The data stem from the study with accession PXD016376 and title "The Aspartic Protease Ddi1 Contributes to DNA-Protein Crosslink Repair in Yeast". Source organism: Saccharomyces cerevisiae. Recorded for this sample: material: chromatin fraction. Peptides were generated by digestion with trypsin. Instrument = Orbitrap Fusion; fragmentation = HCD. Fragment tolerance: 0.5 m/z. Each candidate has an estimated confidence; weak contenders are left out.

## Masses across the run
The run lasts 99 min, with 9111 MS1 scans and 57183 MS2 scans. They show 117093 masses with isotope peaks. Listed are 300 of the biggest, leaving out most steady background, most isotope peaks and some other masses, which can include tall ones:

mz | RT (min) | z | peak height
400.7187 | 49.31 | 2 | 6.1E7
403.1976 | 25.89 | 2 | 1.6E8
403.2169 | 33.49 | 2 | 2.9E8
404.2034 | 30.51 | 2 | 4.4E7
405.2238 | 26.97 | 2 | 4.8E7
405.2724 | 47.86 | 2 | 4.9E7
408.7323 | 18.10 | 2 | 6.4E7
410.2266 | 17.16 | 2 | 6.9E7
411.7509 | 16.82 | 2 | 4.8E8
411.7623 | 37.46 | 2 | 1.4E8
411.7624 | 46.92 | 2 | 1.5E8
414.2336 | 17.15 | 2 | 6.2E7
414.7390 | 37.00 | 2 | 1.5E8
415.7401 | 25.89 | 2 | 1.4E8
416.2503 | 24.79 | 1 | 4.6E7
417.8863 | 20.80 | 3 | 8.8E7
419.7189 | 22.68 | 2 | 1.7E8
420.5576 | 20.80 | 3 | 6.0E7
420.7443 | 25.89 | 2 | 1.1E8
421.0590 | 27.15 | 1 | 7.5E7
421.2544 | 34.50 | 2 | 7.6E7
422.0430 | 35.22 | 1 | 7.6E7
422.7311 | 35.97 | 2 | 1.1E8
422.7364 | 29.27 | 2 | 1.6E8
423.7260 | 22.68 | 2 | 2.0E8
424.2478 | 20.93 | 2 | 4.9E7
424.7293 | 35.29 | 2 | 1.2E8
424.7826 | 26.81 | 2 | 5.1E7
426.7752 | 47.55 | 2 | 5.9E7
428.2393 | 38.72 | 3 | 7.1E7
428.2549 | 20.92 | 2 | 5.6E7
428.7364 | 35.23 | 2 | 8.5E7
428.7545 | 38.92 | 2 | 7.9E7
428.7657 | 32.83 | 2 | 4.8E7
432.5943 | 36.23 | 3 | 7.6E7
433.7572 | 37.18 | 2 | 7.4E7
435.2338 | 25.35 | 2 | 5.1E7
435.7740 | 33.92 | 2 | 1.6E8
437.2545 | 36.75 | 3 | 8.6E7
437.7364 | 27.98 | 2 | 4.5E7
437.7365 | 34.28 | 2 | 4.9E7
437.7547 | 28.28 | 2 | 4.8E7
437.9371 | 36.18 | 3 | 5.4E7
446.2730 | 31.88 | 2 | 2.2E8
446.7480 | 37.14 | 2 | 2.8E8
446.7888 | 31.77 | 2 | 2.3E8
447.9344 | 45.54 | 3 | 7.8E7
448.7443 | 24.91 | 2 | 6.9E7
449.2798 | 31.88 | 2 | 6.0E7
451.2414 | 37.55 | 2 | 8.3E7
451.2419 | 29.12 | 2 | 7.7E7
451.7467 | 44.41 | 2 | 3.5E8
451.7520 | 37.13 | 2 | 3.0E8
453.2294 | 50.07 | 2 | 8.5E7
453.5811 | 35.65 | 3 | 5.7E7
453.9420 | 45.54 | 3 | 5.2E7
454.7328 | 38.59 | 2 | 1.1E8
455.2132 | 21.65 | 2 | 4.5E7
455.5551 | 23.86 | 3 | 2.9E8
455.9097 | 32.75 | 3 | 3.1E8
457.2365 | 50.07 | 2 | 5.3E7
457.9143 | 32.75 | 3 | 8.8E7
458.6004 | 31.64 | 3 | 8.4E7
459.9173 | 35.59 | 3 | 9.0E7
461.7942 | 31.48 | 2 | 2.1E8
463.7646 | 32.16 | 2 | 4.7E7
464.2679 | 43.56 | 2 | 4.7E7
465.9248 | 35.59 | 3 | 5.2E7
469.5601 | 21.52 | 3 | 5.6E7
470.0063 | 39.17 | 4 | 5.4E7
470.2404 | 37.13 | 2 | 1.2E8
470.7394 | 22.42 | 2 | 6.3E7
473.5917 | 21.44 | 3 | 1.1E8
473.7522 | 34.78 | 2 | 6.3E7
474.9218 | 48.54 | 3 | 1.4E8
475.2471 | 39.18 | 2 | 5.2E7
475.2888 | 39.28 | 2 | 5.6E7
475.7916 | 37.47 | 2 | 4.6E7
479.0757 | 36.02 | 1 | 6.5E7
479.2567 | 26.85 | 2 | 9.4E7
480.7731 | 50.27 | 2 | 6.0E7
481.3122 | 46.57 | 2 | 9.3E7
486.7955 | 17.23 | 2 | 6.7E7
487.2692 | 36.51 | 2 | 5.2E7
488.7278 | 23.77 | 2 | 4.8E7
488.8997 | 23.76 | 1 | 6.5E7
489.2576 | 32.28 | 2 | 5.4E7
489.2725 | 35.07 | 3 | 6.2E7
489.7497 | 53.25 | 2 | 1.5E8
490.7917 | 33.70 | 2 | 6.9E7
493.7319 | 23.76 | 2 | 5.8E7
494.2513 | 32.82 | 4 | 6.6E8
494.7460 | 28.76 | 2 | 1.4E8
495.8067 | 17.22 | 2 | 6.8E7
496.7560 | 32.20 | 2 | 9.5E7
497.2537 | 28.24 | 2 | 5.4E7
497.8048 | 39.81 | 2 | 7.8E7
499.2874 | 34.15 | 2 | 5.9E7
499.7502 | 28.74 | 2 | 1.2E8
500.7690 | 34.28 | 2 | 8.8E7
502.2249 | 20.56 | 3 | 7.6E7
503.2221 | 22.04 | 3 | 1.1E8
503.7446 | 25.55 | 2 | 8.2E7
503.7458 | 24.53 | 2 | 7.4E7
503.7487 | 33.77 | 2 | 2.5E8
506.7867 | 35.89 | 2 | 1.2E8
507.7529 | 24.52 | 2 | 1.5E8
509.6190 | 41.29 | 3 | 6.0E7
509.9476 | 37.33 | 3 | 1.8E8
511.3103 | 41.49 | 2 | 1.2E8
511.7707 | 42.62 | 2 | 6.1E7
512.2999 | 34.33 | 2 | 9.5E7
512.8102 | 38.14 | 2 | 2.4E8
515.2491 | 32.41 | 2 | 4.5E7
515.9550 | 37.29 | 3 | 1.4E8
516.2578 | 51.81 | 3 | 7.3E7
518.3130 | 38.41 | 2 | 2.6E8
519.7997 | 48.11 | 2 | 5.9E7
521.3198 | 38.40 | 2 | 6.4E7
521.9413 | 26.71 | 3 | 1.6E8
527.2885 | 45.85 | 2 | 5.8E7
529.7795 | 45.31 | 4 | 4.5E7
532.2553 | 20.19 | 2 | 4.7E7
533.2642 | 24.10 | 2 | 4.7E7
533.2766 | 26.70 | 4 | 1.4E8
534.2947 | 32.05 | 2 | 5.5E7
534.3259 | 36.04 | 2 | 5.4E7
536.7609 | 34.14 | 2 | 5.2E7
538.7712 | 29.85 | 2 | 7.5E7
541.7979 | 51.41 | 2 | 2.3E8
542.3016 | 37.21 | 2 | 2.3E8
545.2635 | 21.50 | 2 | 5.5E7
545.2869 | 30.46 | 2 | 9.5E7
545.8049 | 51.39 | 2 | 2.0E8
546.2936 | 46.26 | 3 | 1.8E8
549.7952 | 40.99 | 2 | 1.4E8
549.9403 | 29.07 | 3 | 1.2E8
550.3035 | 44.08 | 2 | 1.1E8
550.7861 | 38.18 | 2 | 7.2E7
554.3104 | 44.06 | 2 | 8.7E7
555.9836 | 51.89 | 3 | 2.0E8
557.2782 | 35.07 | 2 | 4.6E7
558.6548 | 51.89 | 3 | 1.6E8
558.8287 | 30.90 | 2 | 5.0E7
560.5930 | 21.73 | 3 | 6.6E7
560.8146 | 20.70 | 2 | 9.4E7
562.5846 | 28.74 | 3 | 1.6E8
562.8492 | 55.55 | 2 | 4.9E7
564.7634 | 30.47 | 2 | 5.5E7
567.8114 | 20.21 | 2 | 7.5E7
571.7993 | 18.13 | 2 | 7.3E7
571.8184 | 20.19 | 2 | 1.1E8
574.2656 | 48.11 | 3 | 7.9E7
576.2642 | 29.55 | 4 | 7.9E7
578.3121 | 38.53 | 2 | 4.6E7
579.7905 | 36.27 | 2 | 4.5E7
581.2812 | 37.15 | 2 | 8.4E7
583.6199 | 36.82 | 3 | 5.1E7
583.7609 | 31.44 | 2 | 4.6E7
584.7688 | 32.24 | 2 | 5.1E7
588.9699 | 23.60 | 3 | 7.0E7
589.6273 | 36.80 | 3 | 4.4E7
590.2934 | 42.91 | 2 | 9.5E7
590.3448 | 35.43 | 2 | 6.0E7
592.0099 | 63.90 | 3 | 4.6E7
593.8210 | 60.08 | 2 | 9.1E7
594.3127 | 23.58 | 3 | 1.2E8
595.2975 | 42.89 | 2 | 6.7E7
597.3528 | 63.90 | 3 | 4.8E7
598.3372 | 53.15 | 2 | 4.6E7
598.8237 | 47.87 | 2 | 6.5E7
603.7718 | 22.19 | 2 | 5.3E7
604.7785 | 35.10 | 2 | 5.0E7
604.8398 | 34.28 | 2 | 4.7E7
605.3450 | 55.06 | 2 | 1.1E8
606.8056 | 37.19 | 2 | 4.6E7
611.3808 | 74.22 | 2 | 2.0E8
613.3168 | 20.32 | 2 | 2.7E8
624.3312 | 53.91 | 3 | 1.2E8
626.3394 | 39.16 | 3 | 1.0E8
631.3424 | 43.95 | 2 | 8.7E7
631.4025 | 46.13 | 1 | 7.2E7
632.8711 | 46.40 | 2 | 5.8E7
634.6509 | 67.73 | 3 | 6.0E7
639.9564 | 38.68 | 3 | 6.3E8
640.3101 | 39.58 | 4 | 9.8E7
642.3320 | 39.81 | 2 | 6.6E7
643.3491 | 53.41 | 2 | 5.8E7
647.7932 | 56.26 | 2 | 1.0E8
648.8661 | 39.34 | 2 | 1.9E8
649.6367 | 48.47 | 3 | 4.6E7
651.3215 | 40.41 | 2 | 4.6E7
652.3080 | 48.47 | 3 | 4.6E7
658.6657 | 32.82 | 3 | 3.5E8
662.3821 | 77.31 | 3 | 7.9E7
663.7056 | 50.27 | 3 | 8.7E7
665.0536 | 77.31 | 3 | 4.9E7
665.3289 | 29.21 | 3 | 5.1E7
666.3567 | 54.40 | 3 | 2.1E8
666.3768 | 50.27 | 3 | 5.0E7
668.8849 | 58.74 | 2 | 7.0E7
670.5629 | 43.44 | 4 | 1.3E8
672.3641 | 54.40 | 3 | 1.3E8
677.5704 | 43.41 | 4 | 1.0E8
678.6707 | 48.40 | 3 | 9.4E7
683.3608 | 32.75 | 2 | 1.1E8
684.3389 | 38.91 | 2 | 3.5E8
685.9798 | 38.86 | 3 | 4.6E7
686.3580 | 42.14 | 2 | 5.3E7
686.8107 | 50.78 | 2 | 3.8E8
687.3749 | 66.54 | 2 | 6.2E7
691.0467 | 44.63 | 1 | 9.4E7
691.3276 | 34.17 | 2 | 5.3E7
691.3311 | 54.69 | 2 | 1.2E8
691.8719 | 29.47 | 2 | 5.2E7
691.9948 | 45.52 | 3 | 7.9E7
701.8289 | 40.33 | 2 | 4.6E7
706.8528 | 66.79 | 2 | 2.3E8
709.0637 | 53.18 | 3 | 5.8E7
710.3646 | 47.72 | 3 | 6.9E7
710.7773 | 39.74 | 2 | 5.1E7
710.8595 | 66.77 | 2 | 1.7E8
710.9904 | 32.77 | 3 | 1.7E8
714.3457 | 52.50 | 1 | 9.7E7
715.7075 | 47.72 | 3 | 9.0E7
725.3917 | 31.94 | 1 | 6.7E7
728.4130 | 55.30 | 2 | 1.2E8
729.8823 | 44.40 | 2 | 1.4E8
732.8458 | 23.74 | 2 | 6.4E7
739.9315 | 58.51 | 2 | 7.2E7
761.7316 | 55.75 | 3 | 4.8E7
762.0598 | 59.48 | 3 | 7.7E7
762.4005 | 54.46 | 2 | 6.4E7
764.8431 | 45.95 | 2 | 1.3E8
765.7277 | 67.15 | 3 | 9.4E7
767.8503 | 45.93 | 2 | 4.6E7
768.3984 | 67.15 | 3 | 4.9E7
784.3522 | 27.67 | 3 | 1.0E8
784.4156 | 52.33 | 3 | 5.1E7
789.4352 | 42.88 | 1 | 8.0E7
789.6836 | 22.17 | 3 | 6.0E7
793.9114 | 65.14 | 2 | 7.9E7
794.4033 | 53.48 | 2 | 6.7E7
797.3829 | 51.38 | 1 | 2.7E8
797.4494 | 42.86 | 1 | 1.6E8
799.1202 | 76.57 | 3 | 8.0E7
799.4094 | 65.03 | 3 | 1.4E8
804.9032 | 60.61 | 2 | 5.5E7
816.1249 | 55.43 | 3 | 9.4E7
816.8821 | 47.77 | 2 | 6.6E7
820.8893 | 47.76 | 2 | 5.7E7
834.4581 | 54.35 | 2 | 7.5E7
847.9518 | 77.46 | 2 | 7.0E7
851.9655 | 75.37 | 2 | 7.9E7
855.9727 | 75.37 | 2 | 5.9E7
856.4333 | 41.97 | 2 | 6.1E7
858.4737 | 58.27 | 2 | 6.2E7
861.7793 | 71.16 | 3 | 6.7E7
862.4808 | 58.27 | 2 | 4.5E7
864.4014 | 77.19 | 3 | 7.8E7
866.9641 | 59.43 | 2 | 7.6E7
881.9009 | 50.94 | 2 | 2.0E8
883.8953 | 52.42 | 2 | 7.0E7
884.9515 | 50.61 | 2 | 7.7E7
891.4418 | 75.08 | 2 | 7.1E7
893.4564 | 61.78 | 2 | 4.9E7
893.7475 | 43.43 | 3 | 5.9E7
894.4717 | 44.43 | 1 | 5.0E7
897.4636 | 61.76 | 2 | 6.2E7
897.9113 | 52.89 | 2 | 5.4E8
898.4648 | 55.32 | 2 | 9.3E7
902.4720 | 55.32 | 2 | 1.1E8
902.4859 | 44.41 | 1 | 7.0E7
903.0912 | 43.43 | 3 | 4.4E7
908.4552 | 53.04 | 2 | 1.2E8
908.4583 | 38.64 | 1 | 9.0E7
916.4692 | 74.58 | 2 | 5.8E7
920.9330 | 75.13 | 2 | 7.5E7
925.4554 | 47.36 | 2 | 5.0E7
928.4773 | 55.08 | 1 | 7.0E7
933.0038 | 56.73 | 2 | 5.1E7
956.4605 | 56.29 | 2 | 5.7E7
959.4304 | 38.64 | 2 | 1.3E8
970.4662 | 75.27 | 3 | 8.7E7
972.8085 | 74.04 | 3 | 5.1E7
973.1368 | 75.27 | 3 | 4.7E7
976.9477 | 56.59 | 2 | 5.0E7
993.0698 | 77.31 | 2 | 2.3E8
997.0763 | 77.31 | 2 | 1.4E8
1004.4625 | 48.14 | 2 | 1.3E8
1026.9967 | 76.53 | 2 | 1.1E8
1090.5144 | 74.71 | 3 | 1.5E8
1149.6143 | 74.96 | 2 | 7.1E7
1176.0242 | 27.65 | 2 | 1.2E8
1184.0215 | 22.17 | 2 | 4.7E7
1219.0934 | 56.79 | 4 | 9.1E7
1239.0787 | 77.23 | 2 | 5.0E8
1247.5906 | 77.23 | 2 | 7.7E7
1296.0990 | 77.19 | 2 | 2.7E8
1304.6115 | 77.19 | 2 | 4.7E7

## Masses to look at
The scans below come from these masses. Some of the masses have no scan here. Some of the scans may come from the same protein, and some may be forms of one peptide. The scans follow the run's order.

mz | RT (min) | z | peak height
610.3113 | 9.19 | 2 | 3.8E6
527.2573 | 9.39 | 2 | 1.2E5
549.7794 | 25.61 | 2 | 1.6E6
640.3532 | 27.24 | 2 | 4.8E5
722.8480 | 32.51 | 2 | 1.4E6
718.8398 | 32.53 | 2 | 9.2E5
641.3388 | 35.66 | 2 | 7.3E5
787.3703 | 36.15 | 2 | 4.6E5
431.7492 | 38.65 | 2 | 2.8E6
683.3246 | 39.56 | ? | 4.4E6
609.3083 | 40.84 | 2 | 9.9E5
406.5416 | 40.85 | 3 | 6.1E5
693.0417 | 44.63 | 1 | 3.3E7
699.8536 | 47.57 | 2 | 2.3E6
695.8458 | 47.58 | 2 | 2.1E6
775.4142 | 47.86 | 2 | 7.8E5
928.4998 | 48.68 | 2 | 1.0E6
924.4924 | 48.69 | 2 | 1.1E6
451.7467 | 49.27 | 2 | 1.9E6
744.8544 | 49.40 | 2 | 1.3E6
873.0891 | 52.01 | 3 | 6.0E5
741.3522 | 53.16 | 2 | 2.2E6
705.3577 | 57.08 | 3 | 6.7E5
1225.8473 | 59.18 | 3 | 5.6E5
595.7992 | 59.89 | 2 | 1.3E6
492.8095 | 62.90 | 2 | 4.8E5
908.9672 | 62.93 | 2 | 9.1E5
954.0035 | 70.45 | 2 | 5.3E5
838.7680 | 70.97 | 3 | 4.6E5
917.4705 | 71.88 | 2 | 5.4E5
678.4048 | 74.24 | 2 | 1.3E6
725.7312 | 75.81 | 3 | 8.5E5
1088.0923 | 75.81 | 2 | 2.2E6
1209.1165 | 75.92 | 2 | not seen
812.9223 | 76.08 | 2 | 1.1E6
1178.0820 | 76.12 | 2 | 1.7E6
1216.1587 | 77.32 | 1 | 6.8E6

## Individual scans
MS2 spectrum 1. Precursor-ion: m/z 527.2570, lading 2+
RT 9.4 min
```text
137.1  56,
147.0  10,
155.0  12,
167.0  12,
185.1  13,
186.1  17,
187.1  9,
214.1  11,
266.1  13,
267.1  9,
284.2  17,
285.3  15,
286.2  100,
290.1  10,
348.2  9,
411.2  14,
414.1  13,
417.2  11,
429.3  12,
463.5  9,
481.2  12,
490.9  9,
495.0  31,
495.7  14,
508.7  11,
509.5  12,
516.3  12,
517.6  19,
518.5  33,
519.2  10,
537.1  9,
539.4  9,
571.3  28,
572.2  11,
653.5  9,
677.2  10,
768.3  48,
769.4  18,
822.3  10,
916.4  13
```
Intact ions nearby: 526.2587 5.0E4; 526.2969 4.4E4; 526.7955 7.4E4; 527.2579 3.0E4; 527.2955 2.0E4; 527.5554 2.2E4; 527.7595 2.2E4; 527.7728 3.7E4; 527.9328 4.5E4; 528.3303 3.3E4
Fragment ions: 185.1 (y1), 286.2 (y2), 411.2 (b3), 518.5 (prec-H2O++), 768.3 (b6), 769.4 (b6 13C)
Likeliest peptide: R(+10)EDLEDTR(+10)
How sure: secure, 99%

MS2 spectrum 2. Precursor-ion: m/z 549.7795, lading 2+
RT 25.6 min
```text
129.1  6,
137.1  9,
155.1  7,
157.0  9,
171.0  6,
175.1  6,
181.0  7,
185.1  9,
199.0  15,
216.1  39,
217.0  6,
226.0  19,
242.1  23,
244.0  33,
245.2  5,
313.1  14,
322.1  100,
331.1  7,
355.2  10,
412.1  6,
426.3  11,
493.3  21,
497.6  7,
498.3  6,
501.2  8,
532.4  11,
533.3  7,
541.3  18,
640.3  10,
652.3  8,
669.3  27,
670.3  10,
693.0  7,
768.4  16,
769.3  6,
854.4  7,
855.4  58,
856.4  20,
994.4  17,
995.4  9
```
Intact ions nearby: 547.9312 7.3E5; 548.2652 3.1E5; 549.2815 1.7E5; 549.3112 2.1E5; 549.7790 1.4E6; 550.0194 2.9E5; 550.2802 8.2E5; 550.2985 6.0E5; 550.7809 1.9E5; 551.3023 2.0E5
Fragment ions: 137.1 (y1-H2O), 155.1 (y1), 216.1 (a2), 226.0 (b2-H2O), 242.1 (y2), 244.0 (b2), 313.1 (b3-H2O), 331.1 (b3), 355.2 (y3), 412.1 (b4-H2O), 426.3 (y4), 541.3 (y5), 652.3 (y6-NH3), 669.3 (y6), 670.3 (y6 13C), 768.4 (y7), 769.3 (y7 13C), 855.4 (y8), 856.4 (y8 13C)
Likeliest peptide: NESVQDAISK(+8)
How sure: secure, 99%

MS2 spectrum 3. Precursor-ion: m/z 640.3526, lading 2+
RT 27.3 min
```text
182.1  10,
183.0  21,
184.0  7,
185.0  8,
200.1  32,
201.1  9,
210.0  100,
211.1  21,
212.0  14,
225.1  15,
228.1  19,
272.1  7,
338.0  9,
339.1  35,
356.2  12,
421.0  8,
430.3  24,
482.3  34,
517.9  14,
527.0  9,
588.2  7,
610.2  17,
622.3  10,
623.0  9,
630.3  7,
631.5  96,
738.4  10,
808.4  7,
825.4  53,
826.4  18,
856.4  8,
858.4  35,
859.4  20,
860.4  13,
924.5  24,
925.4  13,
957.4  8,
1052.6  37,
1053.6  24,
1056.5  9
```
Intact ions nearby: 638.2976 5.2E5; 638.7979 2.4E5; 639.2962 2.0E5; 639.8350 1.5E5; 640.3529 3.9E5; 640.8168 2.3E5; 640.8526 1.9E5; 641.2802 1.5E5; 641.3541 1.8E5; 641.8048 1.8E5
Fragment ions: 185.0 (y1), 200.1 (a2), 210.0 (b2-H2O), 228.1 (b2), 272.1 (y2), 338.0 (b3-H2O), 339.1 (b3-NH3), 356.2 (b3), 482.3 (y4), 517.9 (y9-H2O++), 527.0 (y9++), 610.2 (y5), 631.5 (prec-H2O++), 738.4 (y6), 808.4 (y7-NH3), 825.4 (y7), 826.4 (y7 13C), 924.5 (y8), 925.4 (y8 13C), 1052.6 (y9), 1053.6 (y9 13C)
Likeliest peptide: QVQVSQQPLSR(+10)
How sure: secure, 99%

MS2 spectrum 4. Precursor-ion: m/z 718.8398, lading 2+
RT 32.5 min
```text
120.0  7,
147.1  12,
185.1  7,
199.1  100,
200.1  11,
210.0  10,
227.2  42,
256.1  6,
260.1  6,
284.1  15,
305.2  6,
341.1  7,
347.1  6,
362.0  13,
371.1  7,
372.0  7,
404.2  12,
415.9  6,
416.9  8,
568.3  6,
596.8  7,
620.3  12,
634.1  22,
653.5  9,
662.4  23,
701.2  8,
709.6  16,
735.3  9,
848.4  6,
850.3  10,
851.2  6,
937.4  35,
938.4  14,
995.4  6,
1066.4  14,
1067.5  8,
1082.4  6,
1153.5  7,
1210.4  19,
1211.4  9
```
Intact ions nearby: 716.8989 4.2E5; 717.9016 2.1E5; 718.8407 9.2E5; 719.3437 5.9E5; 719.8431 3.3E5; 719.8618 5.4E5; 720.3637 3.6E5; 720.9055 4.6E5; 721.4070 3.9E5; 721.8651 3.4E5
Fragment ions: 147.1 (y1), 199.1 (a2), 227.2 (b2), 256.1 (a3), 260.1 (y2), 284.1 (b3), 347.1 (y3), 371.1 (b4), 404.2 (y4), 416.9 (y8-H2O++), 568.3 (y11-H2O++), 596.8 (y12-H2O++), 620.3 (y6), 653.5 (y13-H2O++), 662.4 (y13++), 709.6 (prec-H2O++), 735.3 (y7), 850.3 (y8), 851.2 (y8 13C), 937.4 (y9), 938.4 (y9 13C), 1066.4 (y10), 1067.5 (y10 13C), 1153.5 (y11), 1210.4 (y12), 1211.4 (y12 13C)
Likeliest peptide: LLGSESDDSEGSIK
How sure: secure, 99%

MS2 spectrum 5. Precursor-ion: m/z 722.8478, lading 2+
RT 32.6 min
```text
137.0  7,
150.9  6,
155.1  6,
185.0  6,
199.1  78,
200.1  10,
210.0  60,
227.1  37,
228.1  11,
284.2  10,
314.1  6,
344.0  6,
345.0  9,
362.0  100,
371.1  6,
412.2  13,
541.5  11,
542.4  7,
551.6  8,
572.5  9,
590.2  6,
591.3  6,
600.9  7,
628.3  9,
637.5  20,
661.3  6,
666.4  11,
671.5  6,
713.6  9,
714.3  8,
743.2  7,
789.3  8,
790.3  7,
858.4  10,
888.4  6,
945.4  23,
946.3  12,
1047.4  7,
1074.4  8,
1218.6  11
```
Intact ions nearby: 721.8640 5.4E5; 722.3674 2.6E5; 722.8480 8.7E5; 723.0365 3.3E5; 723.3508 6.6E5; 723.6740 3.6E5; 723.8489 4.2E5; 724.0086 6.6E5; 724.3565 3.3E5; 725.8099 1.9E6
Relative to scan 4, the neutral mass is about 8.02 Da heavier. Shared peaks include scan 4's b2, b3 and b4. Moved by the same mass: that scan's y1 to 155.1, y4 to 412.2, y6 to 628.3, y7 to 743.2, y8 to 858.4.
Fragment ions: 137.0 (y1-H2O), 155.1 (y1), 199.1 (a2), 227.1 (b2), 284.2 (b3), 371.1 (b4), 412.2 (y4), 572.5 (y11-H2O++), 600.9 (y12-H2O++), 628.3 (y6), 666.4 (y13++), 713.6 (prec-H2O++), 743.2 (y7), 789.3 (a8), 858.4 (y8), 945.4 (y9), 946.3 (y9 13C), 1074.4 (y10), 1218.6 (y12)
Likeliest peptide: LLGSESDDSEGSIK(+8)
How sure: secure, 99%

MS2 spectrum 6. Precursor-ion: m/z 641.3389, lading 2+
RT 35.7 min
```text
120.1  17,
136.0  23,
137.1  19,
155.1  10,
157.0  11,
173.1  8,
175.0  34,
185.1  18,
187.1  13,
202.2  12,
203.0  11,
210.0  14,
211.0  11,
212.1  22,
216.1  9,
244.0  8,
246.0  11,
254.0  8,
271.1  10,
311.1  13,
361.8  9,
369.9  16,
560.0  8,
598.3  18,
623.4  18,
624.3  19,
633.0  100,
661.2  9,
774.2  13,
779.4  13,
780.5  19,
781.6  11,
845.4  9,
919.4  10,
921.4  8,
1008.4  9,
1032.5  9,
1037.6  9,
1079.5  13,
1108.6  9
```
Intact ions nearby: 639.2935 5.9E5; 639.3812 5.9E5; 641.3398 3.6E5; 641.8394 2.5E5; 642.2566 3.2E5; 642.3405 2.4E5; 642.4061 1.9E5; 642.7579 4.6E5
Fragment ions: 120.1 (imm. F), 175.0 (y1), 254.0 (b2-NH3), 271.1 (b2), 311.1 (y5++), 661.2 (b5), 1008.4 (b8), 1108.6 (y9-NH3)
Likeliest peptide: RNFENSIFVR
How sure: probable, 90%

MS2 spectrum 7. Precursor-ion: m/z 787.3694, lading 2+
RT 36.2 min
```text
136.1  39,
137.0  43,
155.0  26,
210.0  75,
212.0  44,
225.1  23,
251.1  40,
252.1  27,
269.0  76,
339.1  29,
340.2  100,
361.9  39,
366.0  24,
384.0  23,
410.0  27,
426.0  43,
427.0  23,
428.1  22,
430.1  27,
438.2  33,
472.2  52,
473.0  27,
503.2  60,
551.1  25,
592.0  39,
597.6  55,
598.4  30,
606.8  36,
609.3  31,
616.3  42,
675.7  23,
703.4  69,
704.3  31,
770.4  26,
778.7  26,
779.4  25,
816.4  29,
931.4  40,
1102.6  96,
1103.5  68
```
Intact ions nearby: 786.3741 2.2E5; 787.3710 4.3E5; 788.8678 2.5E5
Fragment ions: 136.1 (imm. Y), 137.0 (y1-H2O), 155.0 (b2-H2O or y1), 251.1 (y2-H2O), 269.0 (y2 or b3-H2O), 340.2 (y3), 384.0 (b4-NH3), 472.2 (b5), 503.2 (y4), 616.3 (y5), 703.4 (y6), 704.3 (y6 13C), 816.4 (y7), 931.4 (y8), 1102.6 (y10), 1103.5 (y10 13C)
Likeliest peptide: GDNNAGNDISLYANK(+8)
How sure: secure, 99%

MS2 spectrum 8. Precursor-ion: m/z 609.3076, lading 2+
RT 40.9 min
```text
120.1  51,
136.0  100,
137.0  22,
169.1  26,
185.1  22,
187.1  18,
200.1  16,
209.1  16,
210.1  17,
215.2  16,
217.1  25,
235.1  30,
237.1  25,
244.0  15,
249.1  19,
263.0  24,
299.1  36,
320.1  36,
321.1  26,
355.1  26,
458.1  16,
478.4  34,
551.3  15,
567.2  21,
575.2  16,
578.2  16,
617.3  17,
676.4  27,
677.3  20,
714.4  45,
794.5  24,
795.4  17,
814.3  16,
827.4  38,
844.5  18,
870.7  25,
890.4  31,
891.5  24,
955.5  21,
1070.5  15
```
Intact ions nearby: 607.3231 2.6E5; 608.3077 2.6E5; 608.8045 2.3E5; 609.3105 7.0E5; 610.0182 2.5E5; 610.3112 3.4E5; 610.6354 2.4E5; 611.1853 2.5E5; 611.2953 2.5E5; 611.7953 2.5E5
Fragment ions: 235.1 (a2), 263.0 (b2), 320.1 (b3), 321.1 (y2), 478.4 (y8++), 567.2 (y4), 714.4 (y5), 827.4 (y6), 955.5 (y8), 1070.5 (y9)
Likeliest peptide: FDGALFMDR(+10)K(+8)
How sure: secure, 99%

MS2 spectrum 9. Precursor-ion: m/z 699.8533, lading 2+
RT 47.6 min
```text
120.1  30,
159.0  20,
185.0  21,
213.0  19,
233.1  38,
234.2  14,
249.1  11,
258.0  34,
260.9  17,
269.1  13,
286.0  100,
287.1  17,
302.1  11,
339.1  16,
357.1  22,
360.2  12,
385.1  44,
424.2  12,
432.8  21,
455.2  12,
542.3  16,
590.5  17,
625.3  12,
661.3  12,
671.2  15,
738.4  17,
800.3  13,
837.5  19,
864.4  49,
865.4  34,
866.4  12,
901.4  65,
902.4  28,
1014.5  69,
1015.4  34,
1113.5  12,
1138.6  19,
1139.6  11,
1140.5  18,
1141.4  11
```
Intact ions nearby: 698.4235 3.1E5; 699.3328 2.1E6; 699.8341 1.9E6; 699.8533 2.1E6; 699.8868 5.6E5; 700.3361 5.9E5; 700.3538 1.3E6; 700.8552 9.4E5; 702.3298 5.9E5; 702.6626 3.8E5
Fragment ions: 159.0 (imm. W), 258.0 (a3), 269.1 (y2), 286.0 (b3), 357.1 (a4), 385.1 (b4), 455.2 (y3), 542.3 (y4), 671.2 (y5), 800.3 (y6), 901.4 (y7), 902.4 (y7 13C), 1014.5 (y8), 1015.4 (y8 13C), 1113.5 (y9)
Likeliest peptide: GDLVITEESWNK(+8)
How sure: secure, 99%

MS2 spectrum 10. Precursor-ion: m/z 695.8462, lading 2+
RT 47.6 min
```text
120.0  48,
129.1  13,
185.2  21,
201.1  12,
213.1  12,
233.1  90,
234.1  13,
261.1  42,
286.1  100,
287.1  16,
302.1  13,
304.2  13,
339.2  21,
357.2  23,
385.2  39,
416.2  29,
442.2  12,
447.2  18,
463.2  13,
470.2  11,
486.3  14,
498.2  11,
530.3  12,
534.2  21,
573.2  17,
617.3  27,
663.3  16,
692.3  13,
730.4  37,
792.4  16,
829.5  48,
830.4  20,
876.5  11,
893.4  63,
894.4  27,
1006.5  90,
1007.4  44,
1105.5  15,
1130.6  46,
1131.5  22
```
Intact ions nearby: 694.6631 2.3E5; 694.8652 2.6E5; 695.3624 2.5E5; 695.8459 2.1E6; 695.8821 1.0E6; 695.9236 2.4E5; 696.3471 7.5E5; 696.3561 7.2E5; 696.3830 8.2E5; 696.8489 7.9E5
Against scan 9, the neutral mass is about 8.01 Da lighter. Recurring here: scan 9's b3 and b4. Shifted by that mass: that scan's y2 to 261.1, y3 to 447.2, y4 to 534.2, y5 to 663.3, y6 to 792.4.
Fragment ions: 129.1 (y1-H2O), 261.1 (y2), 286.1 (b3), 357.2 (a4), 385.2 (b4), 447.2 (y3), 470.2 (a5), 498.2 (b5), 534.2 (y4), 663.3 (y5), 792.4 (y6), 876.5 (y7-NH3), 893.4 (y7), 894.4 (y7 13C), 1006.5 (y8), 1007.4 (y8 13C), 1105.5 (y9), 1130.6 (b10), 1131.5 (b10 13C)
Likeliest peptide: GDLVITEESWNK
How sure: secure, 99%

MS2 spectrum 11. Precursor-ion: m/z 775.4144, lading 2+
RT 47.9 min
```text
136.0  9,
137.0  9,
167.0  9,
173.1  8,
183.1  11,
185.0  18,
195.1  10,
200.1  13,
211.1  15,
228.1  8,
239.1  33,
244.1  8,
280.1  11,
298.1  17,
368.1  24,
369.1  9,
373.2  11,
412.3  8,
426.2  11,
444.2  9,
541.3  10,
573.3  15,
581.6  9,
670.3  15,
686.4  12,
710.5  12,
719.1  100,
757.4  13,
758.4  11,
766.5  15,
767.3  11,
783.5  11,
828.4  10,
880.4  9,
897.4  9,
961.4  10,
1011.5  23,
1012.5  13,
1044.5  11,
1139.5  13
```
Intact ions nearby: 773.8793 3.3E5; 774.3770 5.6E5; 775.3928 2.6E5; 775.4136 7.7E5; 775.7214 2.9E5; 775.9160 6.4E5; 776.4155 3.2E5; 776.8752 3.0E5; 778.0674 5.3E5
Fragment ions: 167.0 (y1-H2O), 183.1 (a2), 185.0 (y1), 211.1 (b2), 280.1 (b3-H2O or y2-H2O), 298.1 (y2 or b3), 412.3 (y3), 541.3 (y4), 670.3 (y5), 719.1 (y12++), 766.5 (prec-H2O++), 783.5 (y6), 880.4 (b8), 897.4 (y7), 1011.5 (y8), 1012.5 (y8 13C), 1139.5 (y9)
Likeliest peptide: IPSLQNNIEENLR(+10)
How sure: secure, 99%

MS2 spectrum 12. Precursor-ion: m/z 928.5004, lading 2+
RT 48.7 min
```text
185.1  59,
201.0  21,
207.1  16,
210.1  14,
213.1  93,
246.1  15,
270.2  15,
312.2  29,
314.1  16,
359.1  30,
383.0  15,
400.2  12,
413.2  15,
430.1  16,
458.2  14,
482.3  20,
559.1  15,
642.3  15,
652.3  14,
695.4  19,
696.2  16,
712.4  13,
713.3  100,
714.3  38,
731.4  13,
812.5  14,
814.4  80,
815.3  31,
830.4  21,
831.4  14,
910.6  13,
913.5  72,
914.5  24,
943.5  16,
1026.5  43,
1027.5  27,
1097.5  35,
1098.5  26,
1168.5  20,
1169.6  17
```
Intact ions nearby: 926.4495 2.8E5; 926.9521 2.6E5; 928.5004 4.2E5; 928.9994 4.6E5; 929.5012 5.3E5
Fragment ions: 185.1 (a2), 213.1 (b2), 312.2 (b3), 400.2 (y3), 413.2 (b4), 482.3 (b5-H2O), 695.4 (y6-H2O), 713.3 (y6), 714.3 (y6 13C), 731.4 (a8), 812.5 (b9-H2O), 814.4 (y7), 815.3 (y7 13C), 830.4 (b9), 831.4 (b9 13C), 913.5 (y8), 914.5 (y8 13C), 943.5 (b10), 1026.5 (y9), 1027.5 (y9 13C), 1097.5 (y10), 1098.5 (y10 13C), 1168.5 (y11), 1169.6 (y11 13C)
Likeliest peptide: VIVTSSTAALVTPTDMNK(+8)
How sure: secure, 99%

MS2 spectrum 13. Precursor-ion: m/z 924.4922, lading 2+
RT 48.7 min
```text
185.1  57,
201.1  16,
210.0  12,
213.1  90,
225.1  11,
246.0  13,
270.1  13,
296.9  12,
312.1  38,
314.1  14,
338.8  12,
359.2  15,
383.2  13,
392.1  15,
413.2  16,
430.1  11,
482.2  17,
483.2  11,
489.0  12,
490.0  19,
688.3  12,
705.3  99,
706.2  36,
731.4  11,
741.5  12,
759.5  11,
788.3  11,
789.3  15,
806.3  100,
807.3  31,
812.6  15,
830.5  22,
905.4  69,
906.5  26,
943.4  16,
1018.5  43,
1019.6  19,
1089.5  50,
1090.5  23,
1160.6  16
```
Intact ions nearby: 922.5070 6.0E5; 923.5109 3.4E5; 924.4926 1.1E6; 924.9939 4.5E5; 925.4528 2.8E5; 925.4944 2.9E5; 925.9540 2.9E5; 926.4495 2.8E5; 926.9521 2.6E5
Against scan 12, this peptide measures about 8.02 Da lighter. Recurring here: scan 12's b2, b3, b4, b9 and b10. Moved by the same mass: that scan's y3 to 392.1, y6 to 705.3, y7 to 806.3, y8 to 905.4, y9 to 1018.5.
Fragment ions: 185.1 (a2), 213.1 (b2), 312.1 (b3), 392.1 (y3), 413.2 (b4), 482.2 (b5-H2O), 688.3 (b7), 705.3 (y6), 706.2 (y6 13C), 731.4 (a8), 741.5 (b8-H2O), 759.5 (b8), 788.3 (y7-H2O), 789.3 (y7-NH3), 806.3 (y7), 807.3 (y7 13C), 830.5 (b9), 905.4 (y8), 906.5 (y8 13C), 943.4 (b10), 1018.5 (y9), 1019.6 (y9 13C), 1089.5 (y10), 1090.5 (y10 13C), 1160.6 (y11)
Likeliest peptide: VIVTSSTAALVTPTDMNK
How sure: secure, 99%

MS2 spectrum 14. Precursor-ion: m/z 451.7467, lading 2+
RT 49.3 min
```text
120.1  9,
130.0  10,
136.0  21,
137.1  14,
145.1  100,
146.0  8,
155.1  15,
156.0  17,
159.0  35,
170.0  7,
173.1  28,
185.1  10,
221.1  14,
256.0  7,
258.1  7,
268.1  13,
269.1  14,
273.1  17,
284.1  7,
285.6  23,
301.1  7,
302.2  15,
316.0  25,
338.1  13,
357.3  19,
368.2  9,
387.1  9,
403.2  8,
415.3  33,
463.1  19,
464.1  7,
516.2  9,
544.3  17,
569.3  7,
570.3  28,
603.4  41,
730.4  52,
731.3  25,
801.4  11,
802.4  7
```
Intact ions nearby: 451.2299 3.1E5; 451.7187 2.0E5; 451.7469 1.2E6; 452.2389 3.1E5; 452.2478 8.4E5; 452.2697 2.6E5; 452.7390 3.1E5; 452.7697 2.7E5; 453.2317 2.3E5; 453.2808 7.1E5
Fragment ions: 120.1 (imm. F), 145.1 (a2), 155.1 (y1 or b2-H2O), 159.0 (imm. W), 173.1 (b2), 268.1 (y2), 415.3 (y3), 544.3 (y4), 730.4 (y5), 731.3 (y5 13C), 801.4 (y6), 802.4 (y6 13C)
Likeliest peptide: TAWEFLK(+8)
How sure: secure, 99%

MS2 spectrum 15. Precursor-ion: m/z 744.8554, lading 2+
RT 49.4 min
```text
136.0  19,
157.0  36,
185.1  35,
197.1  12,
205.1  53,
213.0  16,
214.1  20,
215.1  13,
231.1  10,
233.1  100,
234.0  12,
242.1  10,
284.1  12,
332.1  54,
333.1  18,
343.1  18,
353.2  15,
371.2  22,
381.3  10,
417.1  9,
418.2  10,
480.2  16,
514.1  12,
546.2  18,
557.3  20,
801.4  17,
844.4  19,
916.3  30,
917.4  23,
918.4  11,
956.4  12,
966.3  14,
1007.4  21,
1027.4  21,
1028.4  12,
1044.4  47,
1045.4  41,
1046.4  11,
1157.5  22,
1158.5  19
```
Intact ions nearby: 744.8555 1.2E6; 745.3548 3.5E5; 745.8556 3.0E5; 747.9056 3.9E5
Fragment ions: 185.1 (y1), 205.1 (a2), 233.1 (b2), 284.1 (y2), 332.1 (b3), 353.2 (y3-H2O), 371.2 (y3), 557.3 (y4), 801.4 (y6), 916.3 (y7), 1027.4 (y8-NH3), 1028.4 (y8-NH3 13C), 1044.4 (y8), 1157.5 (y9), 1158.5 (y9 13C)
Likeliest peptide: TMVIQDEDWSVR(+10)
How sure: secure, 99%

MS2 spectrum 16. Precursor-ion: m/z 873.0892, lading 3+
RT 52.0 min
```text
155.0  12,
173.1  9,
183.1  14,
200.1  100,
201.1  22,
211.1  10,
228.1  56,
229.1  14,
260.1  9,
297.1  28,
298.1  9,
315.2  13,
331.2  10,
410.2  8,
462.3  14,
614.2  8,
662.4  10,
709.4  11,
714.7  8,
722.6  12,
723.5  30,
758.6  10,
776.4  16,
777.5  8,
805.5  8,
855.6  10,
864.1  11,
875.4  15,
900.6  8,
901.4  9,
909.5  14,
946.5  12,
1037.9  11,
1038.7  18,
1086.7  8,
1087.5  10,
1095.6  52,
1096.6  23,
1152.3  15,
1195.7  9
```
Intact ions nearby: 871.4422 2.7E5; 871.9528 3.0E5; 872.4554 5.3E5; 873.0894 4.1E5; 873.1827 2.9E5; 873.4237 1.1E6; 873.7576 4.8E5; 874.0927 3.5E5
Fragment ions: 200.1 (a2), 211.1 (b2-NH3), 228.1 (b2), 260.1 (y2), 297.1 (b3-H2O), 315.2 (b3), 331.2 (y3), 410.2 (b4-H2O), 462.3 (y4), 662.4 (y6), 776.4 (y7), 777.5 (y7 13C), 875.4 (y8), 900.6 (y16-H2O++), 909.5 (y16++), 946.5 (y9), 1037.9 (y18++), 1086.7 (y19-H2O++), 1095.6 (y19++), 1152.3 (y20++), 1195.7 (y21++)
Likeliest peptide: NLSIDEQQREDNNDAVNSIMALK
How sure: secure, 99%

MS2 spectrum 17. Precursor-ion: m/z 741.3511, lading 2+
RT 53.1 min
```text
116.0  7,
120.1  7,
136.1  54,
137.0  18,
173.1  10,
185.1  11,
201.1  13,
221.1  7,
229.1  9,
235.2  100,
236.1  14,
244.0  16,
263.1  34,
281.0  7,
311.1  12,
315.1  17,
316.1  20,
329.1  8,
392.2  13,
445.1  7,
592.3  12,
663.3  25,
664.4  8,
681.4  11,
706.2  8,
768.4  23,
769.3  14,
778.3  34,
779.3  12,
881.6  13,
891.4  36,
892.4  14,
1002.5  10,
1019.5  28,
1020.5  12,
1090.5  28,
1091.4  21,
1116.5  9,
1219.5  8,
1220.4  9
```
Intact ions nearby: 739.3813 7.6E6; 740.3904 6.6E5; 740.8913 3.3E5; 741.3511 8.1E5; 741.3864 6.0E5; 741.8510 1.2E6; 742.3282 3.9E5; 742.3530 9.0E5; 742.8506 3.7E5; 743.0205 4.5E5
Fragment ions: 120.1 (imm. F), 185.1 (y1), 235.2 (a2), 263.1 (b2), 316.1 (y2), 392.2 (b3), 592.3 (y4), 663.3 (y5), 664.4 (y5 13C), 778.3 (y6), 779.3 (y6 13C), 891.4 (y7), 892.4 (y7 13C), 1002.5 (y8-NH3), 1019.5 (y8), 1090.5 (y9), 1091.4 (y9 13C), 1219.5 (y10)
Likeliest peptide: YVEAQLDAFEMR(+10)
How sure: secure, 99%

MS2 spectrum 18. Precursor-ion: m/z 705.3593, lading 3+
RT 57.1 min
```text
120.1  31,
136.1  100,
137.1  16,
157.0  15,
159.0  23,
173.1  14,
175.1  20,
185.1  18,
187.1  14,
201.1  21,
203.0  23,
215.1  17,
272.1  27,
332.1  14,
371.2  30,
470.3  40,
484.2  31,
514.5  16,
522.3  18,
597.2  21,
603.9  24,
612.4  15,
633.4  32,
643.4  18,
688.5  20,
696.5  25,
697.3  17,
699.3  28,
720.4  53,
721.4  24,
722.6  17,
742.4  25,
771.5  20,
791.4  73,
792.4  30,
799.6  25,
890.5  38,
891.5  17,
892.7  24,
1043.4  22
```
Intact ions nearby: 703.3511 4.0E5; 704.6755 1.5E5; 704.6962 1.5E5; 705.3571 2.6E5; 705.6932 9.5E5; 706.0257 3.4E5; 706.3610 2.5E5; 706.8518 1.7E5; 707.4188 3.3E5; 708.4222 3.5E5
Fragment ions: 136.1 (imm. Y), 175.1 (y1), 185.1 (b2), 272.1 (y2), 371.2 (y3), 470.3 (y4), 522.3 (b10-H2O++), 603.9 (b11-H2O++), 633.4 (y5), 699.3 (prec-H2O+++), 720.4 (y6), 721.4 (y6 13C), 742.4 (b7-H2O), 791.4 (y7), 792.4 (y7 13C), 890.5 (y8), 891.5 (y8 13C), 892.7 (y16-H2O++)
Likeliest peptide: IAQSQTMAETYVASYVVPR
How sure: secure, 99%

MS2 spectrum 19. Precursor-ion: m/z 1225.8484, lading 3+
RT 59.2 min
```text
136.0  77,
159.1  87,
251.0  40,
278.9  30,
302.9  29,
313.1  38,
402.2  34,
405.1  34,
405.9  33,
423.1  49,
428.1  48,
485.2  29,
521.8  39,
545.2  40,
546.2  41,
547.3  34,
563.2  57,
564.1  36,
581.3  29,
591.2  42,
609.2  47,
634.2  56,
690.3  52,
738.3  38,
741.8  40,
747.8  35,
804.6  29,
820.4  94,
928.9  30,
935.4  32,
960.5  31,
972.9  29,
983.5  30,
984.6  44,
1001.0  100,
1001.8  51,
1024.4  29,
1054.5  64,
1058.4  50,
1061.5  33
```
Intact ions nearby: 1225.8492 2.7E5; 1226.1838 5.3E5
Fragment ions: 136.0 (imm. Y), 159.1 (imm. W), 278.9 (b2), 405.1 (b4-H2O), 423.1 (b4), 547.3 (y4), 581.3 (a5), 591.2 (b5-H2O), 609.2 (b5), 634.2 (y5), 690.3 (b6-H2O), 804.6 (y13-H2O++), 820.4 (y6), 928.9 (y15++), 972.9 (y16++), 983.5 (y7), 1001.0 (y17++), 1054.5 (y8)
Likeliest peptide: YDGSWVN(deam)GDQTSSYIGSC(cam)ANNDDIAYWSDERK picked at isotope +1
How sure: favoured, 70%
Competing matches: YDGSWVNGDQTSSYIGSC(cam)ANN(deam)DDIAYWSDERK picked at isotope +1 (outside chance, 5%); YDGSWVNGDQTSSYIGSC(cam)AN(deam)NDDIAYWSDERK picked at isotope +1 (outside chance, 5%)

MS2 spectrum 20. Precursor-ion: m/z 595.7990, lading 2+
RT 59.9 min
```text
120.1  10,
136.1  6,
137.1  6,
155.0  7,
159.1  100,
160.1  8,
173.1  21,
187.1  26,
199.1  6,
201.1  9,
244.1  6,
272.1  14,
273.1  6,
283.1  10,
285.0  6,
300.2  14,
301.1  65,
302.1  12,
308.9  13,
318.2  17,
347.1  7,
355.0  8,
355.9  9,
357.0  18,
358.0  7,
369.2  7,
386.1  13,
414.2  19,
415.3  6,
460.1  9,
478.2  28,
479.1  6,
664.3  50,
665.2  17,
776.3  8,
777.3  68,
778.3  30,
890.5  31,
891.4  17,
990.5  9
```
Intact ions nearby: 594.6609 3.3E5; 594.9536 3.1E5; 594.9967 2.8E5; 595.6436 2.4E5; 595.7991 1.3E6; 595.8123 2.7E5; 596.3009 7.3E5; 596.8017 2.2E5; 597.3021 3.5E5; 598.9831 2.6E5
Fragment ions: 136.1 (imm. Y), 155.0 (y1), 159.1 (imm. W), 283.1 (b3-H2O), 300.2 (y2-H2O), 301.1 (b3), 318.2 (y2), 414.2 (b4), 415.3 (b4 13C), 460.1 (y3-H2O), 478.2 (y3), 479.1 (y3 13C), 664.3 (y4), 665.2 (y4 13C), 777.3 (y5), 778.3 (y5 13C), 890.5 (y6), 891.4 (y6 13C)
Likeliest peptide: GGWIIWC(cam)YK(+8)
How sure: secure, 99%

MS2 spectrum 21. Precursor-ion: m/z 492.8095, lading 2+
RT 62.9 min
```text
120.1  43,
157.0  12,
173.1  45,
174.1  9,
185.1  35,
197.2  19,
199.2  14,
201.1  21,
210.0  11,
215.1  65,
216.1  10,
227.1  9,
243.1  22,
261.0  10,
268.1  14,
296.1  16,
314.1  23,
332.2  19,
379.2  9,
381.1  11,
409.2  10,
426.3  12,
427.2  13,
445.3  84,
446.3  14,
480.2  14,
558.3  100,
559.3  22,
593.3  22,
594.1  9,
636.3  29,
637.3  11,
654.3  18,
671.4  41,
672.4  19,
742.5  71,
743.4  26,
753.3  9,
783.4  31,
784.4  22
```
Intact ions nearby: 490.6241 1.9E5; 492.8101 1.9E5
Fragment ions: 120.1 (imm. F), 185.1 (y1), 215.1 (a2), 243.1 (b2), 296.1 (b3-H2O), 314.1 (b3), 332.2 (y2), 409.2 (b4-H2O), 427.2 (b4 or y3-H2O), 445.3 (y3), 446.3 (y3 13C), 558.3 (y4), 559.3 (y4 13C), 671.4 (y5), 672.4 (y5 13C), 742.5 (y6), 743.4 (y6 13C)
Likeliest peptide: ELALIIFR(+10)
How sure: secure, 99%

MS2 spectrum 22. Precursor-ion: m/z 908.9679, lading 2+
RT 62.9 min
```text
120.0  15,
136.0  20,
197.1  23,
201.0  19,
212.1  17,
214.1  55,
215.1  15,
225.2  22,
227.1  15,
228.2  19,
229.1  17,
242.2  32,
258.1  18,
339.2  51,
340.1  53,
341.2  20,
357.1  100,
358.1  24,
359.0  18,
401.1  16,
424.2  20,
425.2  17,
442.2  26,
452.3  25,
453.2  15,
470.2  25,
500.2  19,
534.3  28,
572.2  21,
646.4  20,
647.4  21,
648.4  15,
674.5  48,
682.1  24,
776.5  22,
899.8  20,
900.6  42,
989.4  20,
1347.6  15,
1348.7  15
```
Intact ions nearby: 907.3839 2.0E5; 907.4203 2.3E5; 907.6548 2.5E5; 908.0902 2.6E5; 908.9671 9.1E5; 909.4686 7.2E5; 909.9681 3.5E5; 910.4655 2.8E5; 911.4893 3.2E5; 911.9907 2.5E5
Fragment ions: 120.0 (imm. F), 214.1 (a2), 225.2 (b2-NH3), 242.2 (b2), 258.1 (y2-NH3), 339.2 (b3-H2O), 340.1 (b3-NH3), 357.1 (b3), 358.1 (b3 13C), 442.2 (a4), 452.3 (b4-H2O), 470.2 (b4), 534.3 (y4), 647.4 (y5), 674.5 (y11++), 776.5 (y6), 899.8 (prec-H2O++), 989.4 (y8), 1347.6 (y11), 1348.7 (y11 13C)
Likeliest peptide: QIDIPNFNVEIMQQK
How sure: secure, 99%

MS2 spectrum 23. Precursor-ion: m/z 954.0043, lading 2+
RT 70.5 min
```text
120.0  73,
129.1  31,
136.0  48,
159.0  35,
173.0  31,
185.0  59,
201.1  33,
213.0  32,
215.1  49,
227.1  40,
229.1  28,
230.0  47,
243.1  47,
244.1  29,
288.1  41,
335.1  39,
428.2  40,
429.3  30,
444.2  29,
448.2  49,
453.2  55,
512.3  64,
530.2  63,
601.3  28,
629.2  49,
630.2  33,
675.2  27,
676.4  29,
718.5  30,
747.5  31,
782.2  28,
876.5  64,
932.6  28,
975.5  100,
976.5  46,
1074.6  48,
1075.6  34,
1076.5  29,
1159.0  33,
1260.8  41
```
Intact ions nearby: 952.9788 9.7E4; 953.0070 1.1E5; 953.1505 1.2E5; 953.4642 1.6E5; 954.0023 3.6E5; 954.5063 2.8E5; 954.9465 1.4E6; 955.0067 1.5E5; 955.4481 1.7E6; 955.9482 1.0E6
Fragment ions: 120.0 (imm. F), 129.1 (y1-H2O), 215.1 (a2), 243.1 (b2), 335.1 (y3), 448.2 (y4), 530.2 (b5-H2O), 629.2 (b6-H2O), 676.4 (y6), 747.5 (y7), 876.5 (y8), 932.6 (b9), 975.5 (y9), 976.5 (y9 13C), 1074.6 (y10), 1075.6 (y10 13C)
Likeliest peptide: ELFGTVGEVVEADIITSK
How sure: secure, 99%

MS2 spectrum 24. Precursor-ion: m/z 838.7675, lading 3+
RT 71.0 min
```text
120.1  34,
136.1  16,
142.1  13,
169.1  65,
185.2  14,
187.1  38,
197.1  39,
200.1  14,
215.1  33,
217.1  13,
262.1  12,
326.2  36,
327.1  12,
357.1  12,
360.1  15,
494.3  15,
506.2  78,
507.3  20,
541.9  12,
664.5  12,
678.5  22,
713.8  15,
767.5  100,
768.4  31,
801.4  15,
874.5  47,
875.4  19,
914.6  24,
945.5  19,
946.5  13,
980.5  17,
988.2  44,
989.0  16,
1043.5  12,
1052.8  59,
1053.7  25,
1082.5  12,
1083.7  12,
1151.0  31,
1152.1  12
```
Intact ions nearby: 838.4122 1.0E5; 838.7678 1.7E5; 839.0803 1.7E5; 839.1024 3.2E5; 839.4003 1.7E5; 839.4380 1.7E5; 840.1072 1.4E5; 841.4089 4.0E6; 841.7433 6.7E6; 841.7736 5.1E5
Fragment ions: 120.1 (imm. F), 187.1 (a2), 197.1 (b2-H2O), 215.1 (b2), 262.1 (y2), 506.2 (y4), 507.3 (y4 13C), 541.9 (y10++), 767.5 (y20+++), 801.4 (y21+++), 874.5 (y8), 875.4 (y8 13C), 914.6 (y16++), 945.5 (y9 or b8), 988.2 (y17++), 1043.5 (y18-H2O++), 1052.8 (y18++), 1082.5 (y10), 1151.0 (y20++)
Likeliest peptide: ITPVEFEEQLVFHAPASIPFDK
How sure: secure, 99%

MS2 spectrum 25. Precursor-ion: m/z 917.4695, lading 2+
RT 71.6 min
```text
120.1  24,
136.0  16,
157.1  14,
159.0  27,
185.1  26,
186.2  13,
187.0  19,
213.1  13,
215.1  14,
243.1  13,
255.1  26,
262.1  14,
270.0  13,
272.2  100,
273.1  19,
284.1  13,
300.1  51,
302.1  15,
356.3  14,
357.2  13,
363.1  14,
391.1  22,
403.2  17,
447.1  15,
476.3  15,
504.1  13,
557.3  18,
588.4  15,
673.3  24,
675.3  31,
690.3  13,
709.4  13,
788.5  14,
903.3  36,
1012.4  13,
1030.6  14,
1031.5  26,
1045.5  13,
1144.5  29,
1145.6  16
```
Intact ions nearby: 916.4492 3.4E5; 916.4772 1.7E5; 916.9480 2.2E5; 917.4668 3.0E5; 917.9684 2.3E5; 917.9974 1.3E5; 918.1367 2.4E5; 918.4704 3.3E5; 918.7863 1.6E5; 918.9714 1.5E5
Fragment ions: 120.1 (imm. F), 272.2 (a2), 284.1 (y2-H2O), 300.1 (b2), 302.1 (y2), 403.2 (y3), 447.1 (b3), 588.4 (y5), 673.3 (b5-NH3), 675.3 (y6), 690.3 (b5), 788.5 (y7), 903.3 (y8), 1031.5 (y9), 1144.5 (y10), 1145.6 (y10 13C)
Likeliest peptide: WIFNELQDISNATFK(+8)
How sure: secure, 99%

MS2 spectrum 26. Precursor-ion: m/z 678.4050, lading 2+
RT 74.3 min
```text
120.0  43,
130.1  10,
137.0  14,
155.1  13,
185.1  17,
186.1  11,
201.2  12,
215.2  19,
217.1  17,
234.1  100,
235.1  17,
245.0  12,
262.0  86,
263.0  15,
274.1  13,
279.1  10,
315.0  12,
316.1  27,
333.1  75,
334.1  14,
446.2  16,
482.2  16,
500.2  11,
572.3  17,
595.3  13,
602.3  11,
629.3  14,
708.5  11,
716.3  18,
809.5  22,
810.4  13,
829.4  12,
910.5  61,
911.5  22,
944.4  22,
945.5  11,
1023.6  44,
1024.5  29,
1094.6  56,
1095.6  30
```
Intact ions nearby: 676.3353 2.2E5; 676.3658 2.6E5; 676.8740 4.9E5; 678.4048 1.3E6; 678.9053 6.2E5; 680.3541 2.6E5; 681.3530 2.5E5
Fragment ions: 120.0 (imm. F), 137.0 (y1-H2O), 155.1 (y1), 234.1 (a2), 245.0 (b2-NH3), 262.0 (b2), 315.0 (b3-H2O), 316.1 (b3-NH3), 333.1 (b3), 446.2 (b4), 482.2 (y4), 595.3 (y5), 708.5 (y6), 809.5 (y7), 810.4 (y7 13C), 910.5 (y8), 911.5 (y8 13C), 1023.6 (y9), 1024.5 (y9 13C), 1094.6 (y10), 1095.6 (y10 13C)
Likeliest peptide: NFALTTLIDLVK(+8)
How sure: secure, 99%

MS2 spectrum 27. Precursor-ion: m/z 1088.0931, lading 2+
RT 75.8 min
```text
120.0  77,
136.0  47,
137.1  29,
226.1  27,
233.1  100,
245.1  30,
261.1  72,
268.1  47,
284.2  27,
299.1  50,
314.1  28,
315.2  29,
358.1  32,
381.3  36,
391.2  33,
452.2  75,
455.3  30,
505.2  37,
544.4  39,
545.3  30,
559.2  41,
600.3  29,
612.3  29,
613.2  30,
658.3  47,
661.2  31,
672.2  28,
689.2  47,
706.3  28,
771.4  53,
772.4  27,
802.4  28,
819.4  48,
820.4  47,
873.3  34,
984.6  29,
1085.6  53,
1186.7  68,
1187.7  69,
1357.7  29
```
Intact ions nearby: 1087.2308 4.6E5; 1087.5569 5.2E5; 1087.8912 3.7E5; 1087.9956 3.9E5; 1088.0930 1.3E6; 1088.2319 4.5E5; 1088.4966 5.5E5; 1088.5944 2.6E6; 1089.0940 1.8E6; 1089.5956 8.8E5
Fragment ions: 136.0 (imm. Y), 233.1 (a2), 261.1 (b2), 268.1 (y2), 381.3 (y3), 505.2 (b4), 544.4 (y4), 658.3 (y5), 689.2 (b6-NH3), 706.3 (b6), 771.4 (y6), 772.4 (y6 13C), 802.4 (b7-NH3), 819.4 (b7), 873.3 (b8-NH3), 984.6 (y8), 1085.6 (y9), 1186.7 (y10)
Likeliest peptide: FLEDSNLAVTTNVLNYILK(+8)
How sure: secure, 99%

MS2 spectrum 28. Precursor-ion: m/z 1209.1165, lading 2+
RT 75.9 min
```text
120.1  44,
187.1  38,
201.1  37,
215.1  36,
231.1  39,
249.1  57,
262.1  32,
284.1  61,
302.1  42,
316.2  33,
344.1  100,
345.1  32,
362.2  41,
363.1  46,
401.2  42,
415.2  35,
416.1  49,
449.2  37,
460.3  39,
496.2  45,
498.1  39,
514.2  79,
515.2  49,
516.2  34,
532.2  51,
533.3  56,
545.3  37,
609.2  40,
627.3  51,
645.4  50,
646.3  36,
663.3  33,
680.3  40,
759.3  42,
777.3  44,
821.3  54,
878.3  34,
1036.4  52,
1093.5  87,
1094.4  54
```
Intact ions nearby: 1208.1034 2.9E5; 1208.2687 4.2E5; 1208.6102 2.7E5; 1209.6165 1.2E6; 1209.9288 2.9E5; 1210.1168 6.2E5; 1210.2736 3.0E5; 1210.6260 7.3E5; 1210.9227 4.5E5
Fragment ions: 231.1 (b2-H2O), 249.1 (b2), 344.1 (b3-H2O), 362.2 (b3), 449.2 (b4), 532.2 (b5-H2O), 533.3 (y5), 663.3 (b6), 680.3 (y6), 759.3 (b7-H2O), 777.3 (b7), 1036.4 (y9), 1093.5 (y10), 1094.4 (y10 13C)
Likeliest peptide: FTLSTINPGFVFGPQMFADSLK
How sure: probable, 90%

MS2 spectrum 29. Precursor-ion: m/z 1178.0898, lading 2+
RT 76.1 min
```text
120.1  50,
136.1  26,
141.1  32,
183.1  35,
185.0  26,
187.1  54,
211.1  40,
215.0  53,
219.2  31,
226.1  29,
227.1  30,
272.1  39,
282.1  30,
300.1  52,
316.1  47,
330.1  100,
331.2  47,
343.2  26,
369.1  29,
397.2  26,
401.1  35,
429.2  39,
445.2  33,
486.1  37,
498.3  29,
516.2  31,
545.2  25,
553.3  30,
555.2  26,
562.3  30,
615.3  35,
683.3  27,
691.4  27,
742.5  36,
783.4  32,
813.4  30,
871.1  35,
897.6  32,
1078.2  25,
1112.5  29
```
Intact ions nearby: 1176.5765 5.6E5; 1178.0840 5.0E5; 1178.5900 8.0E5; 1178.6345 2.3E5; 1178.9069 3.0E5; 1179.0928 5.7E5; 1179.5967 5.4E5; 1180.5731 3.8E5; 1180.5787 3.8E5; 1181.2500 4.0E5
Fragment ions: 136.1 (imm. Y), 187.1 (a2), 215.0 (b2), 330.1 (b3), 369.1 (y3), 401.1 (a4), 429.2 (b4), 486.1 (b5), 553.3 (y5), 615.3 (b6), 783.4 (y7), 813.4 (y15-H2O++), 871.1 (y16++), 1112.5 (y10)
Likeliest peptide: DVDVGEPIAYIADVDDDLATIK(+8)
How sure: probable, 90%

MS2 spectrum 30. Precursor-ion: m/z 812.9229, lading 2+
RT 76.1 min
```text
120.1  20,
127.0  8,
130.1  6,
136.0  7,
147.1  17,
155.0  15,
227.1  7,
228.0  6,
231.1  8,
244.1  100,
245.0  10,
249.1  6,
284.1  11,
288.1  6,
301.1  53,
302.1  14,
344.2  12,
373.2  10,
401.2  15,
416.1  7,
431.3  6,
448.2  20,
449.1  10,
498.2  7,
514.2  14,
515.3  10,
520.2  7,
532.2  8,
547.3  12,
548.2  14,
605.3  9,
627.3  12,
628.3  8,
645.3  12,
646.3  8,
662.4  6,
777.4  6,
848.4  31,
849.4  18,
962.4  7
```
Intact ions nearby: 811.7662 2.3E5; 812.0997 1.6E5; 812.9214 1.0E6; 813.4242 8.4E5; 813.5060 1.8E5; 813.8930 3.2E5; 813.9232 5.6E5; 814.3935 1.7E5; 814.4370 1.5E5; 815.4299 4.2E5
Compared with scan 28, the neutral mass is about 792.39 Da lighter. Recurring here: scan 28's b2 and b7. Shifted by that mass: that scan's y9 to 244.1 (y2 here), y10 to 301.1 (y3 here).
Fragment ions: 130.1 (y1-NH3), 147.1 (y1), 227.1 (y2-NH3), 231.1 (b2-H2O), 244.1 (y2), 249.1 (b2), 284.1 (y3-NH3), 301.1 (y3), 344.2 (b3-H2O), 448.2 (y4), 532.2 (b5-H2O), 547.3 (y5), 645.3 (b6-H2O), 777.4 (b7), 848.4 (y8), 849.4 (y8 13C), 962.4 (y9)
Likeliest peptide: FTLSTINPGFVFGPQ
How sure: secure, 99%

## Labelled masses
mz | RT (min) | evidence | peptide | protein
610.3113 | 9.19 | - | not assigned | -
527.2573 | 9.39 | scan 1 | R(+10)EDLEDTR(+10) | GBP2
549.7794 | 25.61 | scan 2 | NESVQDAISK(+8) | GBP2
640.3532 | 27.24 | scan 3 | QVQVSQQPLSR(+10) | ECM29
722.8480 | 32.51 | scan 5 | LLGSESDDSEGSIK(+8) | ECM29
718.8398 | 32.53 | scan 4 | LLGSESDDSEGSIK | ECM29
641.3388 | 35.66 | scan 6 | RNFENSIFVR | GBP2
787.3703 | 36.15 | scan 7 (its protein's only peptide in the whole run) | GDNNAGNDISLYANK(+8) | SEC11 (rests on one peptide)
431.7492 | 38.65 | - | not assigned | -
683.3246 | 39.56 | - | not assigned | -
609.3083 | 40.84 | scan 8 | FDGALFMDR(+10)K(+8) | GBP2
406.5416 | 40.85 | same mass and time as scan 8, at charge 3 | FDGALFMDR(+10)K(+8) | GBP2
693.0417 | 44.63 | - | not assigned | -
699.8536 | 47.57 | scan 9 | GDLVITEESWNK(+8) | ARI1
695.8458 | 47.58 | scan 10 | GDLVITEESWNK | ARI1
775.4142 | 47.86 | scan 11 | IPSLQNNIEENLR(+10) | ECM29
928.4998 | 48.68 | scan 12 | VIVTSSTAALVTPTDMNK(+8) | ARI1
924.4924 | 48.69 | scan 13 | VIVTSSTAALVTPTDMNK | ARI1
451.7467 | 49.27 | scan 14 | TAWEFLK(+8) | ARI1
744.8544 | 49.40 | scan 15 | TMVIQDEDWSVR(+10) | ECM29
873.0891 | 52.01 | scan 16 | NLSIDEQQREDNNDAVNSIMALK | ECM29
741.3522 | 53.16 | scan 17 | YVEAQLDAFEMR(+10) | EXG1
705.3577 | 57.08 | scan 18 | IAQSQTMAETYVASYVVPR | ECM29
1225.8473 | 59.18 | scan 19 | YDGSWVN(deam)GDQTSSYIGSC(cam)ANNDDIAYWSDERK picked at isotope +1 (uncertain) | EXG1
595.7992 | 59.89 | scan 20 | GGWIIWC(cam)YK(+8) | EXG1
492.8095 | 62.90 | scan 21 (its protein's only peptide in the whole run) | ELALIIFR(+10) | MSN5 (rests on one peptide)
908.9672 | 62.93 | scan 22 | QIDIPNFNVEIMQQK | ECM29
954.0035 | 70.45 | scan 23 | ELFGTVGEVVEADIITSK | GBP2
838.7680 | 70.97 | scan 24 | ITPVEFEEQLVFHAPASIPFDK | PDX1
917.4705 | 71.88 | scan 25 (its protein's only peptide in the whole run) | WIFNELQDISNATFK(+8) | STE23 (rests on one peptide)
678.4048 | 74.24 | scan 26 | NFALTTLIDLVK(+8) | ECM29
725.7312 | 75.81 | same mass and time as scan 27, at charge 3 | FLEDSNLAVTTNVLNYILK(+8) | EXG1
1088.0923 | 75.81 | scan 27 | FLEDSNLAVTTNVLNYILK(+8) | EXG1
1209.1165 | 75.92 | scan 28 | FTLSTINPGFVFGPQMFADSLK | ARI1
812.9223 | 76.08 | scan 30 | FTLSTINPGFVFGPQ | ARI1 (or a close relative)
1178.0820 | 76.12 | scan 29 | DVDVGEPIAYIADVDDDLATIK(+8) | PDX1
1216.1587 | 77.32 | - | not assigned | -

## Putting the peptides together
- Scans 1, 2, 6, 8 and 23: 5 peptides of Serine/arginine (SR)-type shuttling mRNA binding protein GBP2 (GBP2, P25555). These scans cover residues 118-127, 140-157, 171-190 and 309-316 of its 427 residues.
- Scans 3, 4, 5, 11, 15, 16, 18, 22 and 26: 8 peptides of Proteasome component ECM29 (ECM29, P38737). These scans cover residues 193-203, 492-514, 636-647, 773-791, 927-941, 1296-1307, 1684-1697 and 1836-1848 of its 1868 residues.
- Scans 9, 10, 12, 13, 14, 28 and 30: 5 peptides of NADPH-dependent aldehyde reductase ARI1 (ARI1, P53111). These scans cover residues 126-155, 179-185 and 193-214 of its 347 residues. 1 of the peptides could also come from a close relative.
- Scans 17, 19, 20 and 27: 4 peptides of Glucan 1,3-beta-glucosidase I/II (EXG1, P23776). These scans cover residues 195-213, 355-386 and 392-412 of its 448 residues.
- Scans 24 and 29: 2 peptides of Pyruvate dehydrogenase complex protein X component, mitochondrial (PDX1, P16451). These scans cover residues 97-118 and 259-280 of its 410 residues.